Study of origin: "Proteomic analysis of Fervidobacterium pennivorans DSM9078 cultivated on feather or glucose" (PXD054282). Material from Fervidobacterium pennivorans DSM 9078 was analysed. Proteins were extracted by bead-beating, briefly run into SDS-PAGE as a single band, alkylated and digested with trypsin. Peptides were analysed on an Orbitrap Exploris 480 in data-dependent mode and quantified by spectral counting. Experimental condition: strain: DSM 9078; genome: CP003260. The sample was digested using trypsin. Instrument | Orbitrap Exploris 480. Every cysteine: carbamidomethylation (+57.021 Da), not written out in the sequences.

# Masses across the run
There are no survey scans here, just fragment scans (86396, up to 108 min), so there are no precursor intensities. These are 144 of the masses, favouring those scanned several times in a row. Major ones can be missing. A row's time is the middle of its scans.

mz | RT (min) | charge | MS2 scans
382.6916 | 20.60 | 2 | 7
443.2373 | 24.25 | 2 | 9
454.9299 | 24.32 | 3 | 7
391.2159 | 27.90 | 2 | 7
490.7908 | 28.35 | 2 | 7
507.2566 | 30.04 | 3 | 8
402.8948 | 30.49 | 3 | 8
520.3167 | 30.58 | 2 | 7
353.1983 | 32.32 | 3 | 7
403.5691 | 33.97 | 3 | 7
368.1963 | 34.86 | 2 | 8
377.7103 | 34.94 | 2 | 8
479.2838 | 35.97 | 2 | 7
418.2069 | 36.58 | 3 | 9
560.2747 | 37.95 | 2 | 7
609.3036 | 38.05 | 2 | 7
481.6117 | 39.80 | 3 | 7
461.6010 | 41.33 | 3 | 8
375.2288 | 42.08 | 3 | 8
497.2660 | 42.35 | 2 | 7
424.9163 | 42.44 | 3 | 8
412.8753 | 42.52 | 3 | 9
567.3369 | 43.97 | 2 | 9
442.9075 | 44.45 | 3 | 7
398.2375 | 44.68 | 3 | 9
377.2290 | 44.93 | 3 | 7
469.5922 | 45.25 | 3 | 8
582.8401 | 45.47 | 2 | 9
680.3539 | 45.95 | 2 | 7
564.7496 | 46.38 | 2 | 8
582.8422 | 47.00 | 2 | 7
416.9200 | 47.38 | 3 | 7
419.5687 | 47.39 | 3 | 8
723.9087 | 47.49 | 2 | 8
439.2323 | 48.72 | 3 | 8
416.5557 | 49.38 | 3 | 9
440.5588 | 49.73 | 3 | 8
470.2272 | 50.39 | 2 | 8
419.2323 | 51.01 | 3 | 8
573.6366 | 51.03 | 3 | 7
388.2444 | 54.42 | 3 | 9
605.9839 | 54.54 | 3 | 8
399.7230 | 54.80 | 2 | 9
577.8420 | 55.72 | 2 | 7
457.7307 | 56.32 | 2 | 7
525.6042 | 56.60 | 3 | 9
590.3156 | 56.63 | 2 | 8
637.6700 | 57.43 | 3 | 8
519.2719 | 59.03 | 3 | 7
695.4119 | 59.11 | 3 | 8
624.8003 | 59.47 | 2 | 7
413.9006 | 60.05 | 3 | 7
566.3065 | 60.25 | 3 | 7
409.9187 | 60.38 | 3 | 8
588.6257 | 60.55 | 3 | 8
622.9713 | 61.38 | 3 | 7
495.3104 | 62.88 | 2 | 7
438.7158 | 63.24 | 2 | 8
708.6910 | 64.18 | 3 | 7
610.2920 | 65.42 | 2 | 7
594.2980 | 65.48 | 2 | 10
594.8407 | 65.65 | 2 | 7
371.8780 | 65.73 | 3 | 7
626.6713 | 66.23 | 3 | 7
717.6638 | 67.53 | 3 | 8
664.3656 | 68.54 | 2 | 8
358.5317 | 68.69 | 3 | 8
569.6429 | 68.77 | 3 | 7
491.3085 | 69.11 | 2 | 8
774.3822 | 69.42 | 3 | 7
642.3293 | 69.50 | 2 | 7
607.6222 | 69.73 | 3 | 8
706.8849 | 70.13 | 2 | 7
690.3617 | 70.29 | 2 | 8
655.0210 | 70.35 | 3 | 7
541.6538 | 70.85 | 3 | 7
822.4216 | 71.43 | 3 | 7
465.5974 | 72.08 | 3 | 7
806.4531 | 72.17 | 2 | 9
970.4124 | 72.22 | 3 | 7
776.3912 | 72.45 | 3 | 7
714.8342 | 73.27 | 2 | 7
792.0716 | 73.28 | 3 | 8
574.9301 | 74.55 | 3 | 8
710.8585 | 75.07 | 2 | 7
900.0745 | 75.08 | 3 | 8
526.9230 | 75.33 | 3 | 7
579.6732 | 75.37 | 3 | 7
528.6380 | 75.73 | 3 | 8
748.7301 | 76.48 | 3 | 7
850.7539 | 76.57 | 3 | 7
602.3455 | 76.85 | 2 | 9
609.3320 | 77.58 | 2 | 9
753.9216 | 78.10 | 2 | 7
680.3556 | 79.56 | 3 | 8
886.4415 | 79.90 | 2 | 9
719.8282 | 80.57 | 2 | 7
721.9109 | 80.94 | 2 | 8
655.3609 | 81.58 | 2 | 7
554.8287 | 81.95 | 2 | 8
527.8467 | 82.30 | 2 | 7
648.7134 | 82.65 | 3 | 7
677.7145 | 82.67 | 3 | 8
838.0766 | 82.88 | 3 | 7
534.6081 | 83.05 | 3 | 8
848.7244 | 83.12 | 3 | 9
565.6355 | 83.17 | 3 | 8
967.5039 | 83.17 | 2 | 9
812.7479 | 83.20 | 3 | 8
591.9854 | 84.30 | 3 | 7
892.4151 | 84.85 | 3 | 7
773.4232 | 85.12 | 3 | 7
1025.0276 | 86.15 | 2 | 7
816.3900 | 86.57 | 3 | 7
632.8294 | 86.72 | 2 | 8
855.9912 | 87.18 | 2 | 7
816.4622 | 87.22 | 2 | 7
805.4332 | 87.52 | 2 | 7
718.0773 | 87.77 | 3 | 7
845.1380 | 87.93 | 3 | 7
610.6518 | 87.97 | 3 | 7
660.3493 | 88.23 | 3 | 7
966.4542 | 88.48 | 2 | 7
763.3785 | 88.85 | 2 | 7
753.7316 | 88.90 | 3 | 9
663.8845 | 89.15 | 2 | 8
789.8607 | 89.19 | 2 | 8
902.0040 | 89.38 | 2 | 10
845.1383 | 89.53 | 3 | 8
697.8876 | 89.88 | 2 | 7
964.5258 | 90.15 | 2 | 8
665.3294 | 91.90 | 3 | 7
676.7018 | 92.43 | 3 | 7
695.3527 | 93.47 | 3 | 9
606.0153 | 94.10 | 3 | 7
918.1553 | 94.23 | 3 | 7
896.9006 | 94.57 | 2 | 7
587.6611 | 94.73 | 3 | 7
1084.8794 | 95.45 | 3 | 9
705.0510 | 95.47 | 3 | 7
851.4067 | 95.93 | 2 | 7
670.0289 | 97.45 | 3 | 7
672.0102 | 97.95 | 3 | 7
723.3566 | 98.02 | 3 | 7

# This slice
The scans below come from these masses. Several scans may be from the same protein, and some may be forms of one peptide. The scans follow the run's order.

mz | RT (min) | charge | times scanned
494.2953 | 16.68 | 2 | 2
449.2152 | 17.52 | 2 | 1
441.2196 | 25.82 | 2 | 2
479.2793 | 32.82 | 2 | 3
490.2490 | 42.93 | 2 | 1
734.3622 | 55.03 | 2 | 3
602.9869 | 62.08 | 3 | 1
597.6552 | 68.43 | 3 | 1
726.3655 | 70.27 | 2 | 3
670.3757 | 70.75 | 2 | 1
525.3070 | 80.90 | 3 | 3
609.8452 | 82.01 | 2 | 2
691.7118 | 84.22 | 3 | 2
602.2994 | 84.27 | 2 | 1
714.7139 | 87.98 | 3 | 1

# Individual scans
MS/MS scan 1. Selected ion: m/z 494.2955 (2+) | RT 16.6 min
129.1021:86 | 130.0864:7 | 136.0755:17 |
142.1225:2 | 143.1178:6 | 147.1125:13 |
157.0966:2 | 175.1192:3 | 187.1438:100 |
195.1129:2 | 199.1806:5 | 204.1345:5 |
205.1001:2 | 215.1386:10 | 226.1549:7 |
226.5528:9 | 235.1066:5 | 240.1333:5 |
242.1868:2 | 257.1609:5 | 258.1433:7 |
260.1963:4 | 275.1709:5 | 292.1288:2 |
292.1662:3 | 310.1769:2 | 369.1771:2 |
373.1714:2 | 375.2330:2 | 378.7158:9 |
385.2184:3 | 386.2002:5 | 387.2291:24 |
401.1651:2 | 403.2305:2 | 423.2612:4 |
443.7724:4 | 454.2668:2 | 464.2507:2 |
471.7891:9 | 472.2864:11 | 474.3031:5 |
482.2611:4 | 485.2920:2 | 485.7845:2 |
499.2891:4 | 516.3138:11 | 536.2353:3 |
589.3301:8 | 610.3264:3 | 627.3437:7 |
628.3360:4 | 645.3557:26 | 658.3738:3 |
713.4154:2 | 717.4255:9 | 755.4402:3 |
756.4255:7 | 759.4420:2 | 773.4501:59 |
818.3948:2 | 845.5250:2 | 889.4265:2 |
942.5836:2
Peak assignments: {"129.10": "y1-H2O", "130.09": "y1-NH3", "147.11": "y1", "187.14": "a2", "215.14": "b2", "242.19": "int(IK)", "257.16": "y2-H2O", "258.14": "y2-NH3", "275.17": "y2", "378.72": "y6-NH3++", "385.22": "y3-H2O", "386.20": "y3-NH3", "387.23": "y6++", "403.23": "y3", "443.77": "y7++", "454.27": "b4-H2O", "485.29": "p-H2O++", "485.78": "p-NH3++", "499.29": "y4-NH3", "516.31": "y4", "627.34": "y5-H2O", "645.36": "y5", "713.42": "b6", "755.44": "y6-H2O", "756.43": "y6-NH3", "773.45": "y6"}
Interpretation: TIKELQQK, 99%
Protein: Inosine-5'-monophosphate dehydrogenase (guaB, H9UAF1)

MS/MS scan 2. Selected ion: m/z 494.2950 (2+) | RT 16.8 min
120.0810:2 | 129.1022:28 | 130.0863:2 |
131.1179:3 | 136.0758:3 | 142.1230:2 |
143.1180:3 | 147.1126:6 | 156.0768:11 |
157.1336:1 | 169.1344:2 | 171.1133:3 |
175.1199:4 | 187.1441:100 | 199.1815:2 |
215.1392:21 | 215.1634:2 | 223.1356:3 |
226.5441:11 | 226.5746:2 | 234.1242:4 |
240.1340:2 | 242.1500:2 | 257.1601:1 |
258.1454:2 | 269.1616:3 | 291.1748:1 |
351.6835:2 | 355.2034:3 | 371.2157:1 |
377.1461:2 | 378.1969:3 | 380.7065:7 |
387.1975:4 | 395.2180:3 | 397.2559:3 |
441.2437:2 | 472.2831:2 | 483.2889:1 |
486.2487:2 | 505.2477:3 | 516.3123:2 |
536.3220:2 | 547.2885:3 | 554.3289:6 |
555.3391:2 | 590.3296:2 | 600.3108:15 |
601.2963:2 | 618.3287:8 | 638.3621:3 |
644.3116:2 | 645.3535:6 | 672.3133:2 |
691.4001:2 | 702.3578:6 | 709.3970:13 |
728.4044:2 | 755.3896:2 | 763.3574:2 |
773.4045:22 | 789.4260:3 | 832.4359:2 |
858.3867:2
Same precursor as scan 1 and at about the same time. The peaks in common include that scan's b2, y1, y4 and y5.
Peak assignments: {"129.10": "y1-H2O", "130.09": "y1-NH3", "147.11": "y1", "187.14": "a2", "215.14": "b2", "257.16": "y2-H2O", "258.15": "y2-NH3", "472.28": "b4", "516.31": "y4", "645.35": "y5"}
Interpretation: TIKELQQK, 90%
Protein: Inosine-5'-monophosphate dehydrogenase (guaB, H9UAF1)

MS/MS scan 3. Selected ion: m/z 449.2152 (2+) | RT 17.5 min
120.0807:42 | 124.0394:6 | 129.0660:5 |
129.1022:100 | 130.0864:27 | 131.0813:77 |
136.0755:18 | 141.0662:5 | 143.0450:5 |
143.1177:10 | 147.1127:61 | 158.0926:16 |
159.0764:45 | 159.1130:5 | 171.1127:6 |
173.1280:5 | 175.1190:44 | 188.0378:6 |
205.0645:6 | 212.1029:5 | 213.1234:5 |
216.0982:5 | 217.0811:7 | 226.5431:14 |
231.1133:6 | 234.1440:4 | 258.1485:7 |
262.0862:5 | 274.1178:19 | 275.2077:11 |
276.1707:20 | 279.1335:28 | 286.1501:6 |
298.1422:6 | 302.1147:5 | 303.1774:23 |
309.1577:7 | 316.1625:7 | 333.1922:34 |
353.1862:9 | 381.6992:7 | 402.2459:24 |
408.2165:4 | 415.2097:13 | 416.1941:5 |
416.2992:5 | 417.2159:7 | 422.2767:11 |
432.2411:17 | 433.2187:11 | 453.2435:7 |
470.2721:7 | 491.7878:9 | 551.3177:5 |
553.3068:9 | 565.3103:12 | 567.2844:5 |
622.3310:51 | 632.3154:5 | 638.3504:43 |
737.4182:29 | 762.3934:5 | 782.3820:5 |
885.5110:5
Peak assignments: {"129.07": "b2", "136.08": "imm(Y)", "158.09": "y1-NH3", "175.12": "y1", "212.10": "b3-CH4SO", "286.15": "y3-NH3", "303.18": "y3", "402.25": "y4", "417.22": "p-CH4SO++", "565.31": "y5", "622.33": "y6", "762.39": "y8-CH4SO"}
Interpretation: AGM(ox)GYVGAR, 99%
Protein: Inosine-5'-monophosphate dehydrogenase (guaB, H9UAF1)

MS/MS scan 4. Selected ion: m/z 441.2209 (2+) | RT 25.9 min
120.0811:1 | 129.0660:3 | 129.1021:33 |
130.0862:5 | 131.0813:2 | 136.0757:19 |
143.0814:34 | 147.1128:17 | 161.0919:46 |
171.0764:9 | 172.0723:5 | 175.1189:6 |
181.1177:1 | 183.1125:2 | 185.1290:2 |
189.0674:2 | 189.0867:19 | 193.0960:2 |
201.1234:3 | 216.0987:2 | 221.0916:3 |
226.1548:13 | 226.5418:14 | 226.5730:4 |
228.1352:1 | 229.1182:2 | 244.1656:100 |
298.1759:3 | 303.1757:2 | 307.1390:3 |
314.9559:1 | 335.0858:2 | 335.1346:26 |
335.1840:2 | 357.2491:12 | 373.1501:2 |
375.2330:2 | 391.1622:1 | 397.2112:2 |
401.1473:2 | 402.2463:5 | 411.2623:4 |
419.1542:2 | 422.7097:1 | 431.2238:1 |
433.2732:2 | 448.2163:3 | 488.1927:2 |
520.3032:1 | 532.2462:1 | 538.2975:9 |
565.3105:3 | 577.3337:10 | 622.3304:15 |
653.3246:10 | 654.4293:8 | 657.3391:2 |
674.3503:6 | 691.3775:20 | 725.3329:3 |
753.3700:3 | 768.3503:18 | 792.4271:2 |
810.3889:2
Against scan 3, this peptide measures about 15.99 Da lighter. Shared peaks include that scan's b2, y1, y3, y4, y5 and y6.
Peak assignments: {"129.07": "b2", "136.08": "imm(Y)", "175.12": "y1", "303.18": "y3", "402.25": "y4", "565.31": "y5", "622.33": "y6", "753.37": "y7", "810.39": "y8"}
Interpretation: AGMGYVGAR, 90%
Protein: Inosine-5'-monophosphate dehydrogenase (guaB, H9UAF1)
Likely also present: STNGYLPK, 2+, precursor 440.23. Ions: y1 147.11, b2 189.09, y2 244.17, y3 357.25, y5 577.33, y6 691.38, y7 792.43

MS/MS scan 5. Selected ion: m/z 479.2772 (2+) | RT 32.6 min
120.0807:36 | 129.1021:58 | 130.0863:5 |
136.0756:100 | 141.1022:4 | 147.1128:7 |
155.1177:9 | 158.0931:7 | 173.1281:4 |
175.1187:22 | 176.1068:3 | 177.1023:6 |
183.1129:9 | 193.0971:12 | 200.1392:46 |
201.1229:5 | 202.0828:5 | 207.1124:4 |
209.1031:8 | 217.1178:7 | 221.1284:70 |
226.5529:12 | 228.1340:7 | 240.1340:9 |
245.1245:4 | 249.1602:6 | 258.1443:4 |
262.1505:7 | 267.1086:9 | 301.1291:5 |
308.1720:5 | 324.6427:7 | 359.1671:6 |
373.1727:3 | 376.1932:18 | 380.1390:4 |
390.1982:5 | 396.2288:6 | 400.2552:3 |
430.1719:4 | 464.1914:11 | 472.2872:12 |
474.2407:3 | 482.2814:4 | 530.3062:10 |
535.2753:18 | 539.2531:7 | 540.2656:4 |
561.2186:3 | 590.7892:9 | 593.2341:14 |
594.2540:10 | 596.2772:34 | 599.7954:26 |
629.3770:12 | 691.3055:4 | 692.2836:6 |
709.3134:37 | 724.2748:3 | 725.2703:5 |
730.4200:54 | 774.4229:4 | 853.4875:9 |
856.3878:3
Peak assignments: {"158.09": "y1-NH3", "175.12": "y1", "200.14": "a2", "228.13": "b2", "530.31": "y4", "629.38": "y5", "730.42": "y6"}
Interpretation: NITVQNIR, 55%; else another sequence or form, 45%
Protein: Cell shape protein MreC (Ferpe_0073, H9U9P2), if the peptide is right
Likely also present: YYHEMIGYNSR, 3+, precursor 478.22. Ions: y2 262.15, y3 376.19, b3 464.19, y4 539.25, b4 593.23, y5 596.28, b5 724.27

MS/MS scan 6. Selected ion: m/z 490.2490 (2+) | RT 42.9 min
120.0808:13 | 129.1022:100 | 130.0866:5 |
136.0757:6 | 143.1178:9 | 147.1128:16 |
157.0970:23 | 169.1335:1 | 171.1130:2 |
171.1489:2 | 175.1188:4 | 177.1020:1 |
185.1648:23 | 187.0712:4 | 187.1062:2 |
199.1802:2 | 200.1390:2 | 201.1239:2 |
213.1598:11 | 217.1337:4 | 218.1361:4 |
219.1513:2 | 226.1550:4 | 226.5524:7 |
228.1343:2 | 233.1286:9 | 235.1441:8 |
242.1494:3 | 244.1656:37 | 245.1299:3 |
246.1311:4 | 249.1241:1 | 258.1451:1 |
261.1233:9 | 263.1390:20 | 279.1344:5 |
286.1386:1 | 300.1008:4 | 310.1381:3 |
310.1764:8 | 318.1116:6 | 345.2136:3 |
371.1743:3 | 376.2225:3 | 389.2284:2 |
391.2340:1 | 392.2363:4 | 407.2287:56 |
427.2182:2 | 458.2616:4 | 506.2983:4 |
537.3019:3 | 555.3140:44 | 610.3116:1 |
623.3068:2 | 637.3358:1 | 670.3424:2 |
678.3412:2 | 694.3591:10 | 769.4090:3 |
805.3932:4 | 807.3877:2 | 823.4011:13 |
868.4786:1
Peak assignments: {"129.10": "a2", "130.09": "y1-NH3", "136.08": "imm(Y)", "147.11": "y1", "157.10": "b2", "187.07": "int(EG)", "233.13": "int(PY-CO)", "258.15": "a3", "261.12": "int(PY)", "286.14": "b3", "300.10": "int(EGM-H2O)", "310.18": "y2", "318.11": "int(EGM)", "407.23": "y3", "506.30": "y4", "637.34": "y5", "694.36": "y6", "805.39": "y7-H2O", "823.40": "y7"}
Interpretation: GVEGMVPYK, 99%
Protein: Inosine-5'-monophosphate dehydrogenase (guaB, H9UAF1)

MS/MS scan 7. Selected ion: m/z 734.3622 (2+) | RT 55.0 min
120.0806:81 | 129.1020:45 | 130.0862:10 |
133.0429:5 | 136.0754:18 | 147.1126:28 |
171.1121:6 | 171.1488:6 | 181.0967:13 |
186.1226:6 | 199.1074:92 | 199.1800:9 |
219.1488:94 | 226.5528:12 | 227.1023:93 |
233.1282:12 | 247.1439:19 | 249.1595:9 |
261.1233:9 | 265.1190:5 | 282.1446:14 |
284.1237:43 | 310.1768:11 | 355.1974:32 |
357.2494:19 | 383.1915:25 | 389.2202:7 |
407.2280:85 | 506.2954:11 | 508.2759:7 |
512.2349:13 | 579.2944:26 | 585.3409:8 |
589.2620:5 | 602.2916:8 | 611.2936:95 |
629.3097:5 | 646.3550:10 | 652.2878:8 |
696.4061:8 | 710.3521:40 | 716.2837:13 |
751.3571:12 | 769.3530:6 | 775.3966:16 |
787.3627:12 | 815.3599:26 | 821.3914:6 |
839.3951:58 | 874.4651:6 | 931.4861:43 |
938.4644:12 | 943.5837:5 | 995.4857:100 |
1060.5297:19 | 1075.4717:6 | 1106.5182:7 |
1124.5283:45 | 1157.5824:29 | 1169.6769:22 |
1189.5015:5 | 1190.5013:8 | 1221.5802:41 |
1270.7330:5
Relative to scan 6, the neutral mass is about 488.23 Da heavier. Shared peaks include that scan's y1, y2, y3 and y4.
Peak assignments: {"120.08": "imm(F)", "129.10": "y1-H2O", "130.09": "y1-NH3", "136.08": "imm(Y)", "147.11": "y1", "199.11": "int(PE-CO)", "219.15": "a2", "227.10": "int(PE)", "233.13": "int(PY-CO)", "247.14": "b2", "261.12": "int(PY)", "284.12": "int(PEG)", "310.18": "y2", "383.19": "int(VPEG)", "389.22": "y3-H2O", "407.23": "y3", "506.30": "y4", "512.23": "int(PEGVE)", "579.29": "y11-CH4SO++", "602.29": "y11-H2O++", "611.29": "y11++", "646.36": "y6-CH4SO", "710.35": "y6", "775.40": "y7-CH4SO", "821.39": "y7-H2O", "839.40": "y7", "874.47": "y8-CH4SO", "931.49": "y9-CH4SO", "938.46": "y8", "995.49": "y9", "1060.53": "y10-CH4SO", "1106.52": "y10-H2O", "1124.53": "y10", "1157.58": "y11-CH4SO", "1221.58": "y11"}
Interpretation: FVPEGVEGM(ox)VPYK, 99%
Protein: Inosine-5'-monophosphate dehydrogenase (guaB, H9UAF1)

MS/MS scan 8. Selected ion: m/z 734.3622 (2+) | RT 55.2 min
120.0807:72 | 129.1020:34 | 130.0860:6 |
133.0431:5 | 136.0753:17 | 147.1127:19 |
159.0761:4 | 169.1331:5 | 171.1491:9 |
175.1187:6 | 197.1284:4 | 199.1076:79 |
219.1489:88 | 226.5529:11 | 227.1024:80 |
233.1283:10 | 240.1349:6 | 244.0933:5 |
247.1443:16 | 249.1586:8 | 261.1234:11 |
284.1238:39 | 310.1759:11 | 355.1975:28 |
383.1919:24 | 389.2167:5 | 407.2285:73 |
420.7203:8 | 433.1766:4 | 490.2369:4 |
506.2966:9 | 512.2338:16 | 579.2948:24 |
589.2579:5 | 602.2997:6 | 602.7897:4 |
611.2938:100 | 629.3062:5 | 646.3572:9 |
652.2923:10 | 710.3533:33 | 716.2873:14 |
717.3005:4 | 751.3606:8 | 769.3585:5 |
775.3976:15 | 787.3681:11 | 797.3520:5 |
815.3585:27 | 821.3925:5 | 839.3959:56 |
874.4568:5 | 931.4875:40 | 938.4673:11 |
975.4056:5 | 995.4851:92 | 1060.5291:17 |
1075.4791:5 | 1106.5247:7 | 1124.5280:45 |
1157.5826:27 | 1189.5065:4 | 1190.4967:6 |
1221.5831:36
The same precursor as scan 7 and at about the same time. Recurring here: that scan's y4, y6, y7, y8, y9, y10, y11 and y11++.
Peak assignments: {"120.08": "imm(F)", "129.10": "y1-H2O", "130.09": "y1-NH3", "136.08": "imm(Y)", "147.11": "y1", "169.13": "int(VP-CO)", "197.13": "int(VP)", "199.11": "int(PE-CO)", "219.15": "a2", "227.10": "int(PE)", "233.13": "int(PY-CO)", "247.14": "b2", "261.12": "int(PY)", "284.12": "int(PEG)", "310.18": "y2", "383.19": "int(VPEG)", "389.22": "y3-H2O", "407.23": "y3", "433.18": "int(VEGM(ox))", "506.30": "y4", "512.23": "int(PEGVE)", "579.29": "y11-CH4SO++", "611.29": "y11++", "646.36": "y6-CH4SO", "710.35": "y6", "775.40": "y7-CH4SO", "821.39": "y7-H2O", "839.40": "y7", "931.49": "y9-CH4SO", "938.47": "y8", "995.49": "y9", "1060.53": "y10-CH4SO", "1106.52": "y10-H2O", "1124.53": "y10", "1157.58": "y11-CH4SO", "1221.58": "y11"}
Interpretation: FVPEGVEGM(ox)VPYK, 99%
Protein: Inosine-5'-monophosphate dehydrogenase (guaB, H9UAF1)

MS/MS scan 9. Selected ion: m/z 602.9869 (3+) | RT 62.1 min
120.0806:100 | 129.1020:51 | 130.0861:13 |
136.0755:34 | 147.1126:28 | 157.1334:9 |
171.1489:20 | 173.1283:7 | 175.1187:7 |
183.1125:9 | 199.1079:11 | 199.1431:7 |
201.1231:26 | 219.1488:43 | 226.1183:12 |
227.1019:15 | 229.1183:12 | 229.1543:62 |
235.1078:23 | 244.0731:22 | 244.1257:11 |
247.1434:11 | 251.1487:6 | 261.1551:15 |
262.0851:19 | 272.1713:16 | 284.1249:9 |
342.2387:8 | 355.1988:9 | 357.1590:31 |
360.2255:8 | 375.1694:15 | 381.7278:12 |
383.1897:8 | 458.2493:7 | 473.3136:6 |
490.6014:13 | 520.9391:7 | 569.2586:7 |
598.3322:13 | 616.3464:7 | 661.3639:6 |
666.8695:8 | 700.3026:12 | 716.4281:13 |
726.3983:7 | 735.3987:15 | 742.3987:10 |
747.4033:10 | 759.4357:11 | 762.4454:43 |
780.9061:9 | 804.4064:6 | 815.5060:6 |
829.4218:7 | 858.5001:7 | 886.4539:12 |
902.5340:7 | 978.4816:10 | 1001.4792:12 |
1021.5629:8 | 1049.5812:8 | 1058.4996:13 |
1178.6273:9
Against scan 7, the neutral mass is about 339.23 Da heavier. Recurring here: that scan's b2 and y1. Shifted by that mass, divided by the ion's charge: scan 7's y6 to 1049.58 (y10 here), y7 to 1178.63 (y11 here), y11++ to 780.91 (y15++ here).
Peak assignments: {"120.08": "imm(F)", "129.10": "y1-H2O", "130.09": "y1-NH3", "136.08": "imm(Y)", "147.11": "y1", "219.15": "a2", "229.15": "y2-NH3", "247.14": "b2", "284.12": "int(PEG)", "381.73": "y7++", "383.19": "int(VPEG)", "520.94": "y15+++", "569.26": "int(PEGVEG)", "616.35": "int(PYKGAV)", "762.45": "y7", "780.91": "y15++", "1049.58": "y10", "1178.63": "y11"}
Interpretation: FVPEGVEGMVPYKGAVK, 90%
Protein: Inosine-5'-monophosphate dehydrogenase (guaB, H9UAF1)

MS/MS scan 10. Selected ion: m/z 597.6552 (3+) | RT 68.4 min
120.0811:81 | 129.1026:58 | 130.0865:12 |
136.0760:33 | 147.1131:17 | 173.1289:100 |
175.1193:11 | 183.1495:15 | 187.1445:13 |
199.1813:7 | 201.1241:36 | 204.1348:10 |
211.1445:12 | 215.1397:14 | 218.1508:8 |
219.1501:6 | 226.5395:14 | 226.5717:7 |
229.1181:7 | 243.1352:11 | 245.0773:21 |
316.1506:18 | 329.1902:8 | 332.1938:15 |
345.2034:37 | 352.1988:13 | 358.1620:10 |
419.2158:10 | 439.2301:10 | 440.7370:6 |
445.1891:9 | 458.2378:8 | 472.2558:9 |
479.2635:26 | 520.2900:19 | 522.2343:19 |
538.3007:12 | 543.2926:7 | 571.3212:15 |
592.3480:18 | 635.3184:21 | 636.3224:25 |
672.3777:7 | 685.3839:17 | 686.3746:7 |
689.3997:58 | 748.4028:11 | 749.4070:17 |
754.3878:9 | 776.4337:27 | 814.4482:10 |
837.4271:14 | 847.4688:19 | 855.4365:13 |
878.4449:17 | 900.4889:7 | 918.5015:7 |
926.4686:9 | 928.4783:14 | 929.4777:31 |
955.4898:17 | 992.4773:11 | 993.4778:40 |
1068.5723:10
Peak assignments: {"120.08": "imm(F)", "129.10": "y1-H2O", "130.09": "y1-NH3", "147.11": "y1", "183.15": "int(PL-CO)", "187.14": "a2", "201.12": "y2-NH3", "211.14": "int(PL)", "215.14": "b2", "218.15": "y2", "332.19": "y3", "345.20": "y6++", "352.20": "b3", "439.23": "b4", "472.26": "int(PLFN)", "479.26": "y4", "520.29": "b5-H2O", "538.30": "b5", "543.29": "int(PLFNA)", "592.35": "y5", "672.38": "y6-NH3", "689.40": "y6", "754.39": "b7-H2O", "776.43": "y7", "847.47": "y8", "855.44": "b8-H2O", "900.49": "y9-H2O", "918.50": "y9", "926.47": "b9-H2O"}
Interpretation: TIHSVFSTAASPLFNAK, 99%
Protein: Cell shape protein MreC (Ferpe_0073, H9U9P2)
Likely also present: SLDELIEM(ox)AR, 2+, precursor 596.80. Ions: y1 175.12, b3 316.15, y4 522.23, y5 635.32, y6 748.40, y8 992.48

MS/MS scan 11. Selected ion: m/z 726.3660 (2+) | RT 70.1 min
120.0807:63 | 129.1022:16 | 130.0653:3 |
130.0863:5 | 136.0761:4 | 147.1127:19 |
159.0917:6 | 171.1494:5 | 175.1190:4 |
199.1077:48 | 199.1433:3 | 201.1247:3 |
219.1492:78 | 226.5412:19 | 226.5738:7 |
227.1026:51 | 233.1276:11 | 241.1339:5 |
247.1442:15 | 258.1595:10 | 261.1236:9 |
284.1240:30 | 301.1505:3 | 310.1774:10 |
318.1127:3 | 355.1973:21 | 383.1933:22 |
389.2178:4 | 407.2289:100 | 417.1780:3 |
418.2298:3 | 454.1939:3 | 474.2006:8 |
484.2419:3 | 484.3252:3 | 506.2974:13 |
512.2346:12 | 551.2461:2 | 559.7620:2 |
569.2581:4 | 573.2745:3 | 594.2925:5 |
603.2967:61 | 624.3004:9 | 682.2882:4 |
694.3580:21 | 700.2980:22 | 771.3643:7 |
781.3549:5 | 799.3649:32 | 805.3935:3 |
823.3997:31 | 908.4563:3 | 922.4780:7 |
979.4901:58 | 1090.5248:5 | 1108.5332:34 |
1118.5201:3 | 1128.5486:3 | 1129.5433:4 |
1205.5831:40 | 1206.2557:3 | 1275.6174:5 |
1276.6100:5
Relative to scan 7, the neutral mass is about 15.99 Da lighter. Shared peaks include that scan's b2, y1, y2, y3 and y4. Moved by the same mass: scan 7's y6 to 694.36, y7 to 823.40, y8 to 922.48, y9 to 979.49, y10 to 1108.53.
Peak assignments: {"120.08": "imm(F)", "129.10": "y1-H2O", "130.09": "y1-NH3", "136.08": "imm(Y)", "147.11": "y1", "199.11": "int(PE-CO)", "219.15": "a2", "227.10": "int(PE)", "233.13": "int(PY-CO)", "247.14": "b2", "261.12": "int(PY)", "284.12": "int(PEG)", "310.18": "y2", "318.11": "int(EGM)", "383.19": "int(VPEG)", "389.22": "y3-H2O", "407.23": "y3", "417.18": "int(VEGM)", "506.30": "y4", "512.23": "int(PEGVE)", "569.26": "int(PEGVEG)", "594.29": "y11-H2O++", "603.30": "y11++", "694.36": "y6", "805.39": "y7-H2O", "823.40": "y7", "922.48": "y8", "979.49": "y9", "1090.52": "y10-H2O", "1108.53": "y10", "1205.58": "y11"}
Interpretation: FVPEGVEGMVPYK, 99%
Protein: Inosine-5'-monophosphate dehydrogenase (guaB, H9UAF1)

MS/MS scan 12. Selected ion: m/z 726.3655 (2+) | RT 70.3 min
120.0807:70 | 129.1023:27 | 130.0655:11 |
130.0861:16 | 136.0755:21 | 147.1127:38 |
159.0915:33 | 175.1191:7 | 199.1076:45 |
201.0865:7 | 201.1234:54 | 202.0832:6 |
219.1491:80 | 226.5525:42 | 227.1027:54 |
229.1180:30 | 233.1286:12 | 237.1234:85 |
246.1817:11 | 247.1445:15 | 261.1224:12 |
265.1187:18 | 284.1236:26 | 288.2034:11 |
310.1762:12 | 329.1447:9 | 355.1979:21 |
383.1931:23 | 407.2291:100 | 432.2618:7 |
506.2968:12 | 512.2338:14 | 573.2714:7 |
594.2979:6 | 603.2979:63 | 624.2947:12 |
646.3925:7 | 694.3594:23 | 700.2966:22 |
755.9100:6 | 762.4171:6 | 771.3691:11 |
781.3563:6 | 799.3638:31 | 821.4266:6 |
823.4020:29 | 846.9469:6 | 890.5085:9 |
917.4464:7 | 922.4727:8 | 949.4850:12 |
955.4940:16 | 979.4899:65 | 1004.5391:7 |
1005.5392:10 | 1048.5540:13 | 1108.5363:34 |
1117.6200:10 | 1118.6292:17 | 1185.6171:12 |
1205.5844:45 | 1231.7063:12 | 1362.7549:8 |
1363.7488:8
Same precursor as scan 11 and at about the same time. Shared peaks include scan 11's y4, y6, y7, y8, y9, y10, y11 and y11++.
Peak assignments: {"120.08": "imm(F)", "129.10": "y1-H2O", "130.09": "y1-NH3", "136.08": "imm(Y)", "147.11": "y1", "199.11": "int(PE-CO)", "219.15": "a2", "227.10": "int(PE)", "233.13": "int(PY-CO)", "247.14": "b2", "261.12": "int(PY)", "284.12": "int(PEG)", "310.18": "y2", "383.19": "int(VPEG)", "407.23": "y3", "506.30": "y4", "512.23": "int(PEGVE)", "594.30": "y11-H2O++", "603.30": "y11++", "694.36": "y6", "823.40": "y7", "922.47": "y8", "979.49": "y9", "1108.54": "y10", "1205.58": "y11"}
Interpretation: FVPEGVEGMVPYK, 99%
Protein: Inosine-5'-monophosphate dehydrogenase (guaB, H9UAF1)
Likely also present: VENSGSETWHVQFNQWVK, 3+, precursor 725.68. Ions: b2 229.12, y2 246.18, y3 432.26, y6 821.43, y7 949.49, y8 1048.55, y9 1185.62

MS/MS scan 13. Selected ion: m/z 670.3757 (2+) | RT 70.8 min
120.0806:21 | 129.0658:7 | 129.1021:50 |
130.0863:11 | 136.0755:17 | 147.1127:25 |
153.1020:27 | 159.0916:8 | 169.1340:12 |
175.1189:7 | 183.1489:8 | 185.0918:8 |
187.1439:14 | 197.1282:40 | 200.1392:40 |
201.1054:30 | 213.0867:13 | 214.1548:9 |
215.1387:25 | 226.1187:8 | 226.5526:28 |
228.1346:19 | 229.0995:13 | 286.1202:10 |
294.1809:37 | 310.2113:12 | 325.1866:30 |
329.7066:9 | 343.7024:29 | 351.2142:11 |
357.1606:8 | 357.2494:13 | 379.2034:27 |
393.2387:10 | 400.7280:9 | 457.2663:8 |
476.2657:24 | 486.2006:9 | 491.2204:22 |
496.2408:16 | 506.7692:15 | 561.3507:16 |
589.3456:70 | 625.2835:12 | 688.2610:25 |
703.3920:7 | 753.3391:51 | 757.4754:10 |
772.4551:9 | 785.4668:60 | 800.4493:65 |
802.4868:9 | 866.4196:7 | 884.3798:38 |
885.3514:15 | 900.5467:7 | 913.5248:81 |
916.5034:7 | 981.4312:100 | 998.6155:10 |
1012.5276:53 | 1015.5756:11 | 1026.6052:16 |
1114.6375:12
Peak assignments: {"129.10": "y1-H2O", "130.09": "y1-NH3", "147.11": "y1", "187.14": "a2", "197.13": "b2-H2O", "215.14": "b2", "310.21": "b3-H2O", "325.19": "int(PNI)", "400.73": "y7++", "476.27": "y4", "506.77": "y9++", "589.35": "y5", "703.39": "y6", "800.45": "y7", "1012.53": "y9"}
Interpretation: ITIPDPNISLEK, 99%
Protein: Cell shape protein MreC (Ferpe_0073, H9U9P2)
Likely also present: LGAHPIPVQIPMGAESDFK, 3+, precursor 669.68. Ions: y2 294.18, y4 496.24, y5 625.28, y7 753.34, b8 785.47, y8 884.38, b9 913.52, y9 981.43, b10 1026.61

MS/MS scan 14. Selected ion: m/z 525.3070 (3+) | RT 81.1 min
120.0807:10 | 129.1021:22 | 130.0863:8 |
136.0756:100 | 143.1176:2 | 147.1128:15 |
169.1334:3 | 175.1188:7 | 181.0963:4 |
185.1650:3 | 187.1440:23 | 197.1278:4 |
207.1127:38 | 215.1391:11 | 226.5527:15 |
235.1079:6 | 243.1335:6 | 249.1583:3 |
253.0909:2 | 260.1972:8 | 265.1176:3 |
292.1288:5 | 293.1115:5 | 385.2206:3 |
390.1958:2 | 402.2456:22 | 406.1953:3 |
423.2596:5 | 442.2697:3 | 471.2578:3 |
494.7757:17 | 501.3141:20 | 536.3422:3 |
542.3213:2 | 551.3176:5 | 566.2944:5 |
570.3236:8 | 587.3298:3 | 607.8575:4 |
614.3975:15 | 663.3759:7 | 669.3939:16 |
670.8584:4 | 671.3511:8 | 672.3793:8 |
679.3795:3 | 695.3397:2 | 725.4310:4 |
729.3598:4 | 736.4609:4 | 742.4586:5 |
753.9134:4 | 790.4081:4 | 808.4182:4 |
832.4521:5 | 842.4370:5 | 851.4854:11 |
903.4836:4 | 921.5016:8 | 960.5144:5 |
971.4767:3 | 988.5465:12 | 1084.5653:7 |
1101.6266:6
Peak assignments: {"136.08": "imm(Y)", "175.12": "y1", "385.22": "y4-NH3", "402.25": "y4", "471.26": "b5", "501.31": "y5", "570.32": "b6", "614.40": "y6", "669.39": "b7", "725.43": "y7-NH3", "742.46": "y7", "832.45": "b8", "960.51": "b9"}
Interpretation: GAVKDVVYQLVGGLR, 99%
Protein: Inosine-5'-monophosphate dehydrogenase (guaB, H9UAF1)

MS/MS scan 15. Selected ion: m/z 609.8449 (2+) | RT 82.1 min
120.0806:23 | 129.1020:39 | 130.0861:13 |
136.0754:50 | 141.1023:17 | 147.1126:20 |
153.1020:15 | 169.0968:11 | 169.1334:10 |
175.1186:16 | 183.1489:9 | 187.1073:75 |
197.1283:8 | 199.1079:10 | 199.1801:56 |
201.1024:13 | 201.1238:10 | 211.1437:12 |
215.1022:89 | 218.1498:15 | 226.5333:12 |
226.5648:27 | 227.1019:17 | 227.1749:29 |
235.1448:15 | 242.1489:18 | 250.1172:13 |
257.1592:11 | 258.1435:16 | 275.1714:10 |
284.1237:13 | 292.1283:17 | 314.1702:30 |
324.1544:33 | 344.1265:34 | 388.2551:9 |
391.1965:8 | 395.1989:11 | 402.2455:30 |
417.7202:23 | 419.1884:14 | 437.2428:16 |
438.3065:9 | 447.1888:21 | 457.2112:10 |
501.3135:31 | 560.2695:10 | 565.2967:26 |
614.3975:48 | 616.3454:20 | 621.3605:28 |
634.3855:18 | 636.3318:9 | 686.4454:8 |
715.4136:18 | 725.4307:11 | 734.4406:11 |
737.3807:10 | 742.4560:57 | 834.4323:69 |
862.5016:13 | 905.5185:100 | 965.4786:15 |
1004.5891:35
Relative to scan 14, the neutral mass is about 355.22 Da lighter. Shared peaks include that scan's y1, y4, y5, y6 and y7. Moved by the same mass: scan 14's b6 to 215.10 (b2 here), b7 to 314.17 (b3 here).
Peak assignments: {"136.08": "imm(Y)", "175.12": "y1", "187.11": "a2", "215.10": "b2", "314.17": "b3", "391.20": "int(VYQ)", "402.25": "y4", "501.31": "y5", "614.40": "y6", "725.43": "y7-NH3", "742.46": "y7", "905.52": "y8", "1004.59": "y9"}
Interpretation: DVVYQLVGGLR, 99%
Protein: Inosine-5'-monophosphate dehydrogenase (guaB, H9UAF1)

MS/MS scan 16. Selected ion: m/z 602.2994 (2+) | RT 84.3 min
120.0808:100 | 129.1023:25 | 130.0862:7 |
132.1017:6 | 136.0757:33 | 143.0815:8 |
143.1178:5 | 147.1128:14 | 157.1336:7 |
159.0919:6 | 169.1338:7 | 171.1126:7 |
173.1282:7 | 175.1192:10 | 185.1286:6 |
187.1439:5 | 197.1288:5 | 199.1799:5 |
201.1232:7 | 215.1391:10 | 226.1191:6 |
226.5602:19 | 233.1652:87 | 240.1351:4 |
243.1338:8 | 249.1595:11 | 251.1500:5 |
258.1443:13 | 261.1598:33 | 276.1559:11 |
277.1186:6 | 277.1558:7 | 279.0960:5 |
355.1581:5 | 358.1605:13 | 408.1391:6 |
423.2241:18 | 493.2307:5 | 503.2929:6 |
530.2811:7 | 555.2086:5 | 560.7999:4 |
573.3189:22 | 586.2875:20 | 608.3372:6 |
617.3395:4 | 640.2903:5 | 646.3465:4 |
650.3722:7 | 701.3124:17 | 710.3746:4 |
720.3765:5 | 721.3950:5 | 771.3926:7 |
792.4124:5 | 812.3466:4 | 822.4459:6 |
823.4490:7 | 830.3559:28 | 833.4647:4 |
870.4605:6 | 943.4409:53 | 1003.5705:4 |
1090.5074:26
Peak assignments: {"120.08": "imm(F)", "129.10": "y1-H2O", "130.09": "y1-NH3", "136.08": "imm(Y)", "147.11": "y1", "215.14": "int(LE-CO)", "233.17": "a2", "243.13": "int(LE)", "258.14": "y2-H2O", "261.16": "b2", "276.16": "y2", "277.12": "int(FE)", "279.10": "int(DY)", "358.16": "int(LED)", "408.14": "int(EDY)", "423.22": "y3", "555.21": "int(EDYF)", "586.29": "y4", "701.31": "y5", "812.35": "y6-H2O", "830.36": "y6", "943.44": "y7", "1090.51": "y8"}
Interpretation: IFLEDYFEK, 99%
Protein: Cell shape protein MreC (Ferpe_0073, H9U9P2)

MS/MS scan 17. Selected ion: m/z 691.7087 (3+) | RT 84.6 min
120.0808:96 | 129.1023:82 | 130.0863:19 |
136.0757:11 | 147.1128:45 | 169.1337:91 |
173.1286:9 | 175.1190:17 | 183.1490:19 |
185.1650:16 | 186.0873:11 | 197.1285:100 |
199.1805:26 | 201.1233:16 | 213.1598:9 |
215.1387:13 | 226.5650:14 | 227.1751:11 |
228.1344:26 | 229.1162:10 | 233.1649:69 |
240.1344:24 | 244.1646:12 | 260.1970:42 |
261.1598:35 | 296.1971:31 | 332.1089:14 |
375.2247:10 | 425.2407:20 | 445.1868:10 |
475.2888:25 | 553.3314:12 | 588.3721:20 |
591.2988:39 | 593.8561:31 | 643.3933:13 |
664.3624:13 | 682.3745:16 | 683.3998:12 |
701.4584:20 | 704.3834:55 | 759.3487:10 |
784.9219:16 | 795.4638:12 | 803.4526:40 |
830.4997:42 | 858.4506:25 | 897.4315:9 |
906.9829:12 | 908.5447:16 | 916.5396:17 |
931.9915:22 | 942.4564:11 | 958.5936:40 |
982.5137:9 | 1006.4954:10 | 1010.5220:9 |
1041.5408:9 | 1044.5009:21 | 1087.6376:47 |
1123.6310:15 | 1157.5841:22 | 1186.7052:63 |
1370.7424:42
Peak assignments: {"120.08": "imm(F)", "129.10": "y1-H2O", "130.09": "y1-NH3", "147.11": "y1", "233.16": "a2", "260.20": "y2", "261.16": "b2", "332.11": "int(SED)", "375.22": "y3", "591.30": "y5", "704.38": "y6", "803.45": "y7", "906.98": "y16++", "916.54": "y8", "1044.50": "b9", "1157.58": "b10", "1370.74": "y12"}
Interpretation: IFANEKPDELLVLSEDLK, 99%
Protein: Cell shape protein MreC (Ferpe_0073, H9U9P2)

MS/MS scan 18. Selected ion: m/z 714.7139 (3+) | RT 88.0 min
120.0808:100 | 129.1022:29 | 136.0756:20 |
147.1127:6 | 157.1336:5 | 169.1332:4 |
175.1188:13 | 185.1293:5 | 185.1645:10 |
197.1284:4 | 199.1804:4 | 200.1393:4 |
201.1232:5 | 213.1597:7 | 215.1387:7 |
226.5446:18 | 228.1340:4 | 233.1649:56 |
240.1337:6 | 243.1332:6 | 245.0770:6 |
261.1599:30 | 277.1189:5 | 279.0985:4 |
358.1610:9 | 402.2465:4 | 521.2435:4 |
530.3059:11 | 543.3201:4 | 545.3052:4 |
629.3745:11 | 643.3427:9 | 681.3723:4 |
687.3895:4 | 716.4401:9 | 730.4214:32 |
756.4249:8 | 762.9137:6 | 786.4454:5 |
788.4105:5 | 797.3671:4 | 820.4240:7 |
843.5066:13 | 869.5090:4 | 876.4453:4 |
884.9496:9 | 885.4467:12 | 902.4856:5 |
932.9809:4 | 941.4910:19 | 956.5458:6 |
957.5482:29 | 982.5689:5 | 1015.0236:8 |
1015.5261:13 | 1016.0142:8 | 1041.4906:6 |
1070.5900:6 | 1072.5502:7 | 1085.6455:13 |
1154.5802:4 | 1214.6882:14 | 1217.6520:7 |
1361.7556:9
Compared with scan 16, the neutral mass is about 938.54 Da heavier. The peaks in common include scan 16's b2. Shifted by that mass: that scan's y1 to 1085.65 (y9 here), y2 to 1214.69 (y10 here), y3 to 1361.76 (y11 here).
Peak assignments: {"120.08": "imm(F)", "136.08": "imm(Y)", "175.12": "y1", "197.13": "int(IT-H2O)", "200.14": "int(NI-CO)", "201.12": "int(TV)", "215.14": "int(IT)", "228.13": "int(NI)", "233.16": "a2", "243.13": "int(LE)", "245.08": "int(ED)", "261.16": "b2", "277.12": "int(FE)", "279.10": "int(DY)", "358.16": "int(LED)", "402.25": "y3", "530.31": "y4", "543.32": "y9++", "629.37": "y5", "730.42": "y6", "762.91": "y12++", "820.42": "y13++", "843.51": "y7", "884.95": "y14++", "885.45": "y14++ M+1", "932.98": "y15-NH3++", "941.49": "y15++", "957.55": "y8", "1015.02": "y16++", "1015.53": "y16++ M+1", "1085.65": "y9", "1214.69": "y10", "1361.76": "y11"}
Interpretation: IFLEDYFEKNITVQNIR, 99%
Protein: Cell shape protein MreC (Ferpe_0073, H9U9P2)
Likely also present: VIFNSILPEELR, 2+, precursor 715.41. Ions: b2 213.16, y5 643.34, y6 756.42, y7 869.51, y8 956.55, y9 1070.59, y10 1217.65

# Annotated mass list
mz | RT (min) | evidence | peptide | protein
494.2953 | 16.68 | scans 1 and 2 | TIKELQQK | guaB
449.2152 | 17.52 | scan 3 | AGM(ox)GYVGAR | guaB
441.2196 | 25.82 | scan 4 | AGMGYVGAR | guaB
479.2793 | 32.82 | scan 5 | NITVQNIR (uncertain) | Cell shape protein MreC (H9U9P2), if the peptide is right
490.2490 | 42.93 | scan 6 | GVEGMVPYK | guaB
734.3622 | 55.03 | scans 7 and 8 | FVPEGVEGM(ox)VPYK | guaB
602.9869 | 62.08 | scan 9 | FVPEGVEGMVPYKGAVK | guaB
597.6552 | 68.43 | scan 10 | TIHSVFSTAASPLFNAK | Cell shape protein MreC (H9U9P2)
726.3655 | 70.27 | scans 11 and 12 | FVPEGVEGMVPYK | guaB
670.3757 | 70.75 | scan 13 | ITIPDPNISLEK | Cell shape protein MreC (H9U9P2)
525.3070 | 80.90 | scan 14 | GAVKDVVYQLVGGLR | guaB
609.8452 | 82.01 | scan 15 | DVVYQLVGGLR | guaB
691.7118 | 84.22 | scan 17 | IFANEKPDELLVLSEDLK | Cell shape protein MreC (H9U9P2)
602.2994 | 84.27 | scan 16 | IFLEDYFEK | Cell shape protein MreC (H9U9P2)
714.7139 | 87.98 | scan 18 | IFLEDYFEKNITVQNIR | Cell shape protein MreC (H9U9P2)

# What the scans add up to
- Scans 1, 2, 3, 4, 6, 7, 8, 9, 11, 12, 14 and 15: 7 peptides of Inosine-5'-monophosphate dehydrogenase (guaB, H9UAF1). These scans cover residues 428-472 of its 504 residues.
- Scans 10, 13, 16, 17 and 18: 5 peptides of Cell shape protein MreC (Ferpe_0073, H9U9P2). These scans cover residues 25-76 and 137-148 of its 206 residues. Scan 5 may belong here too.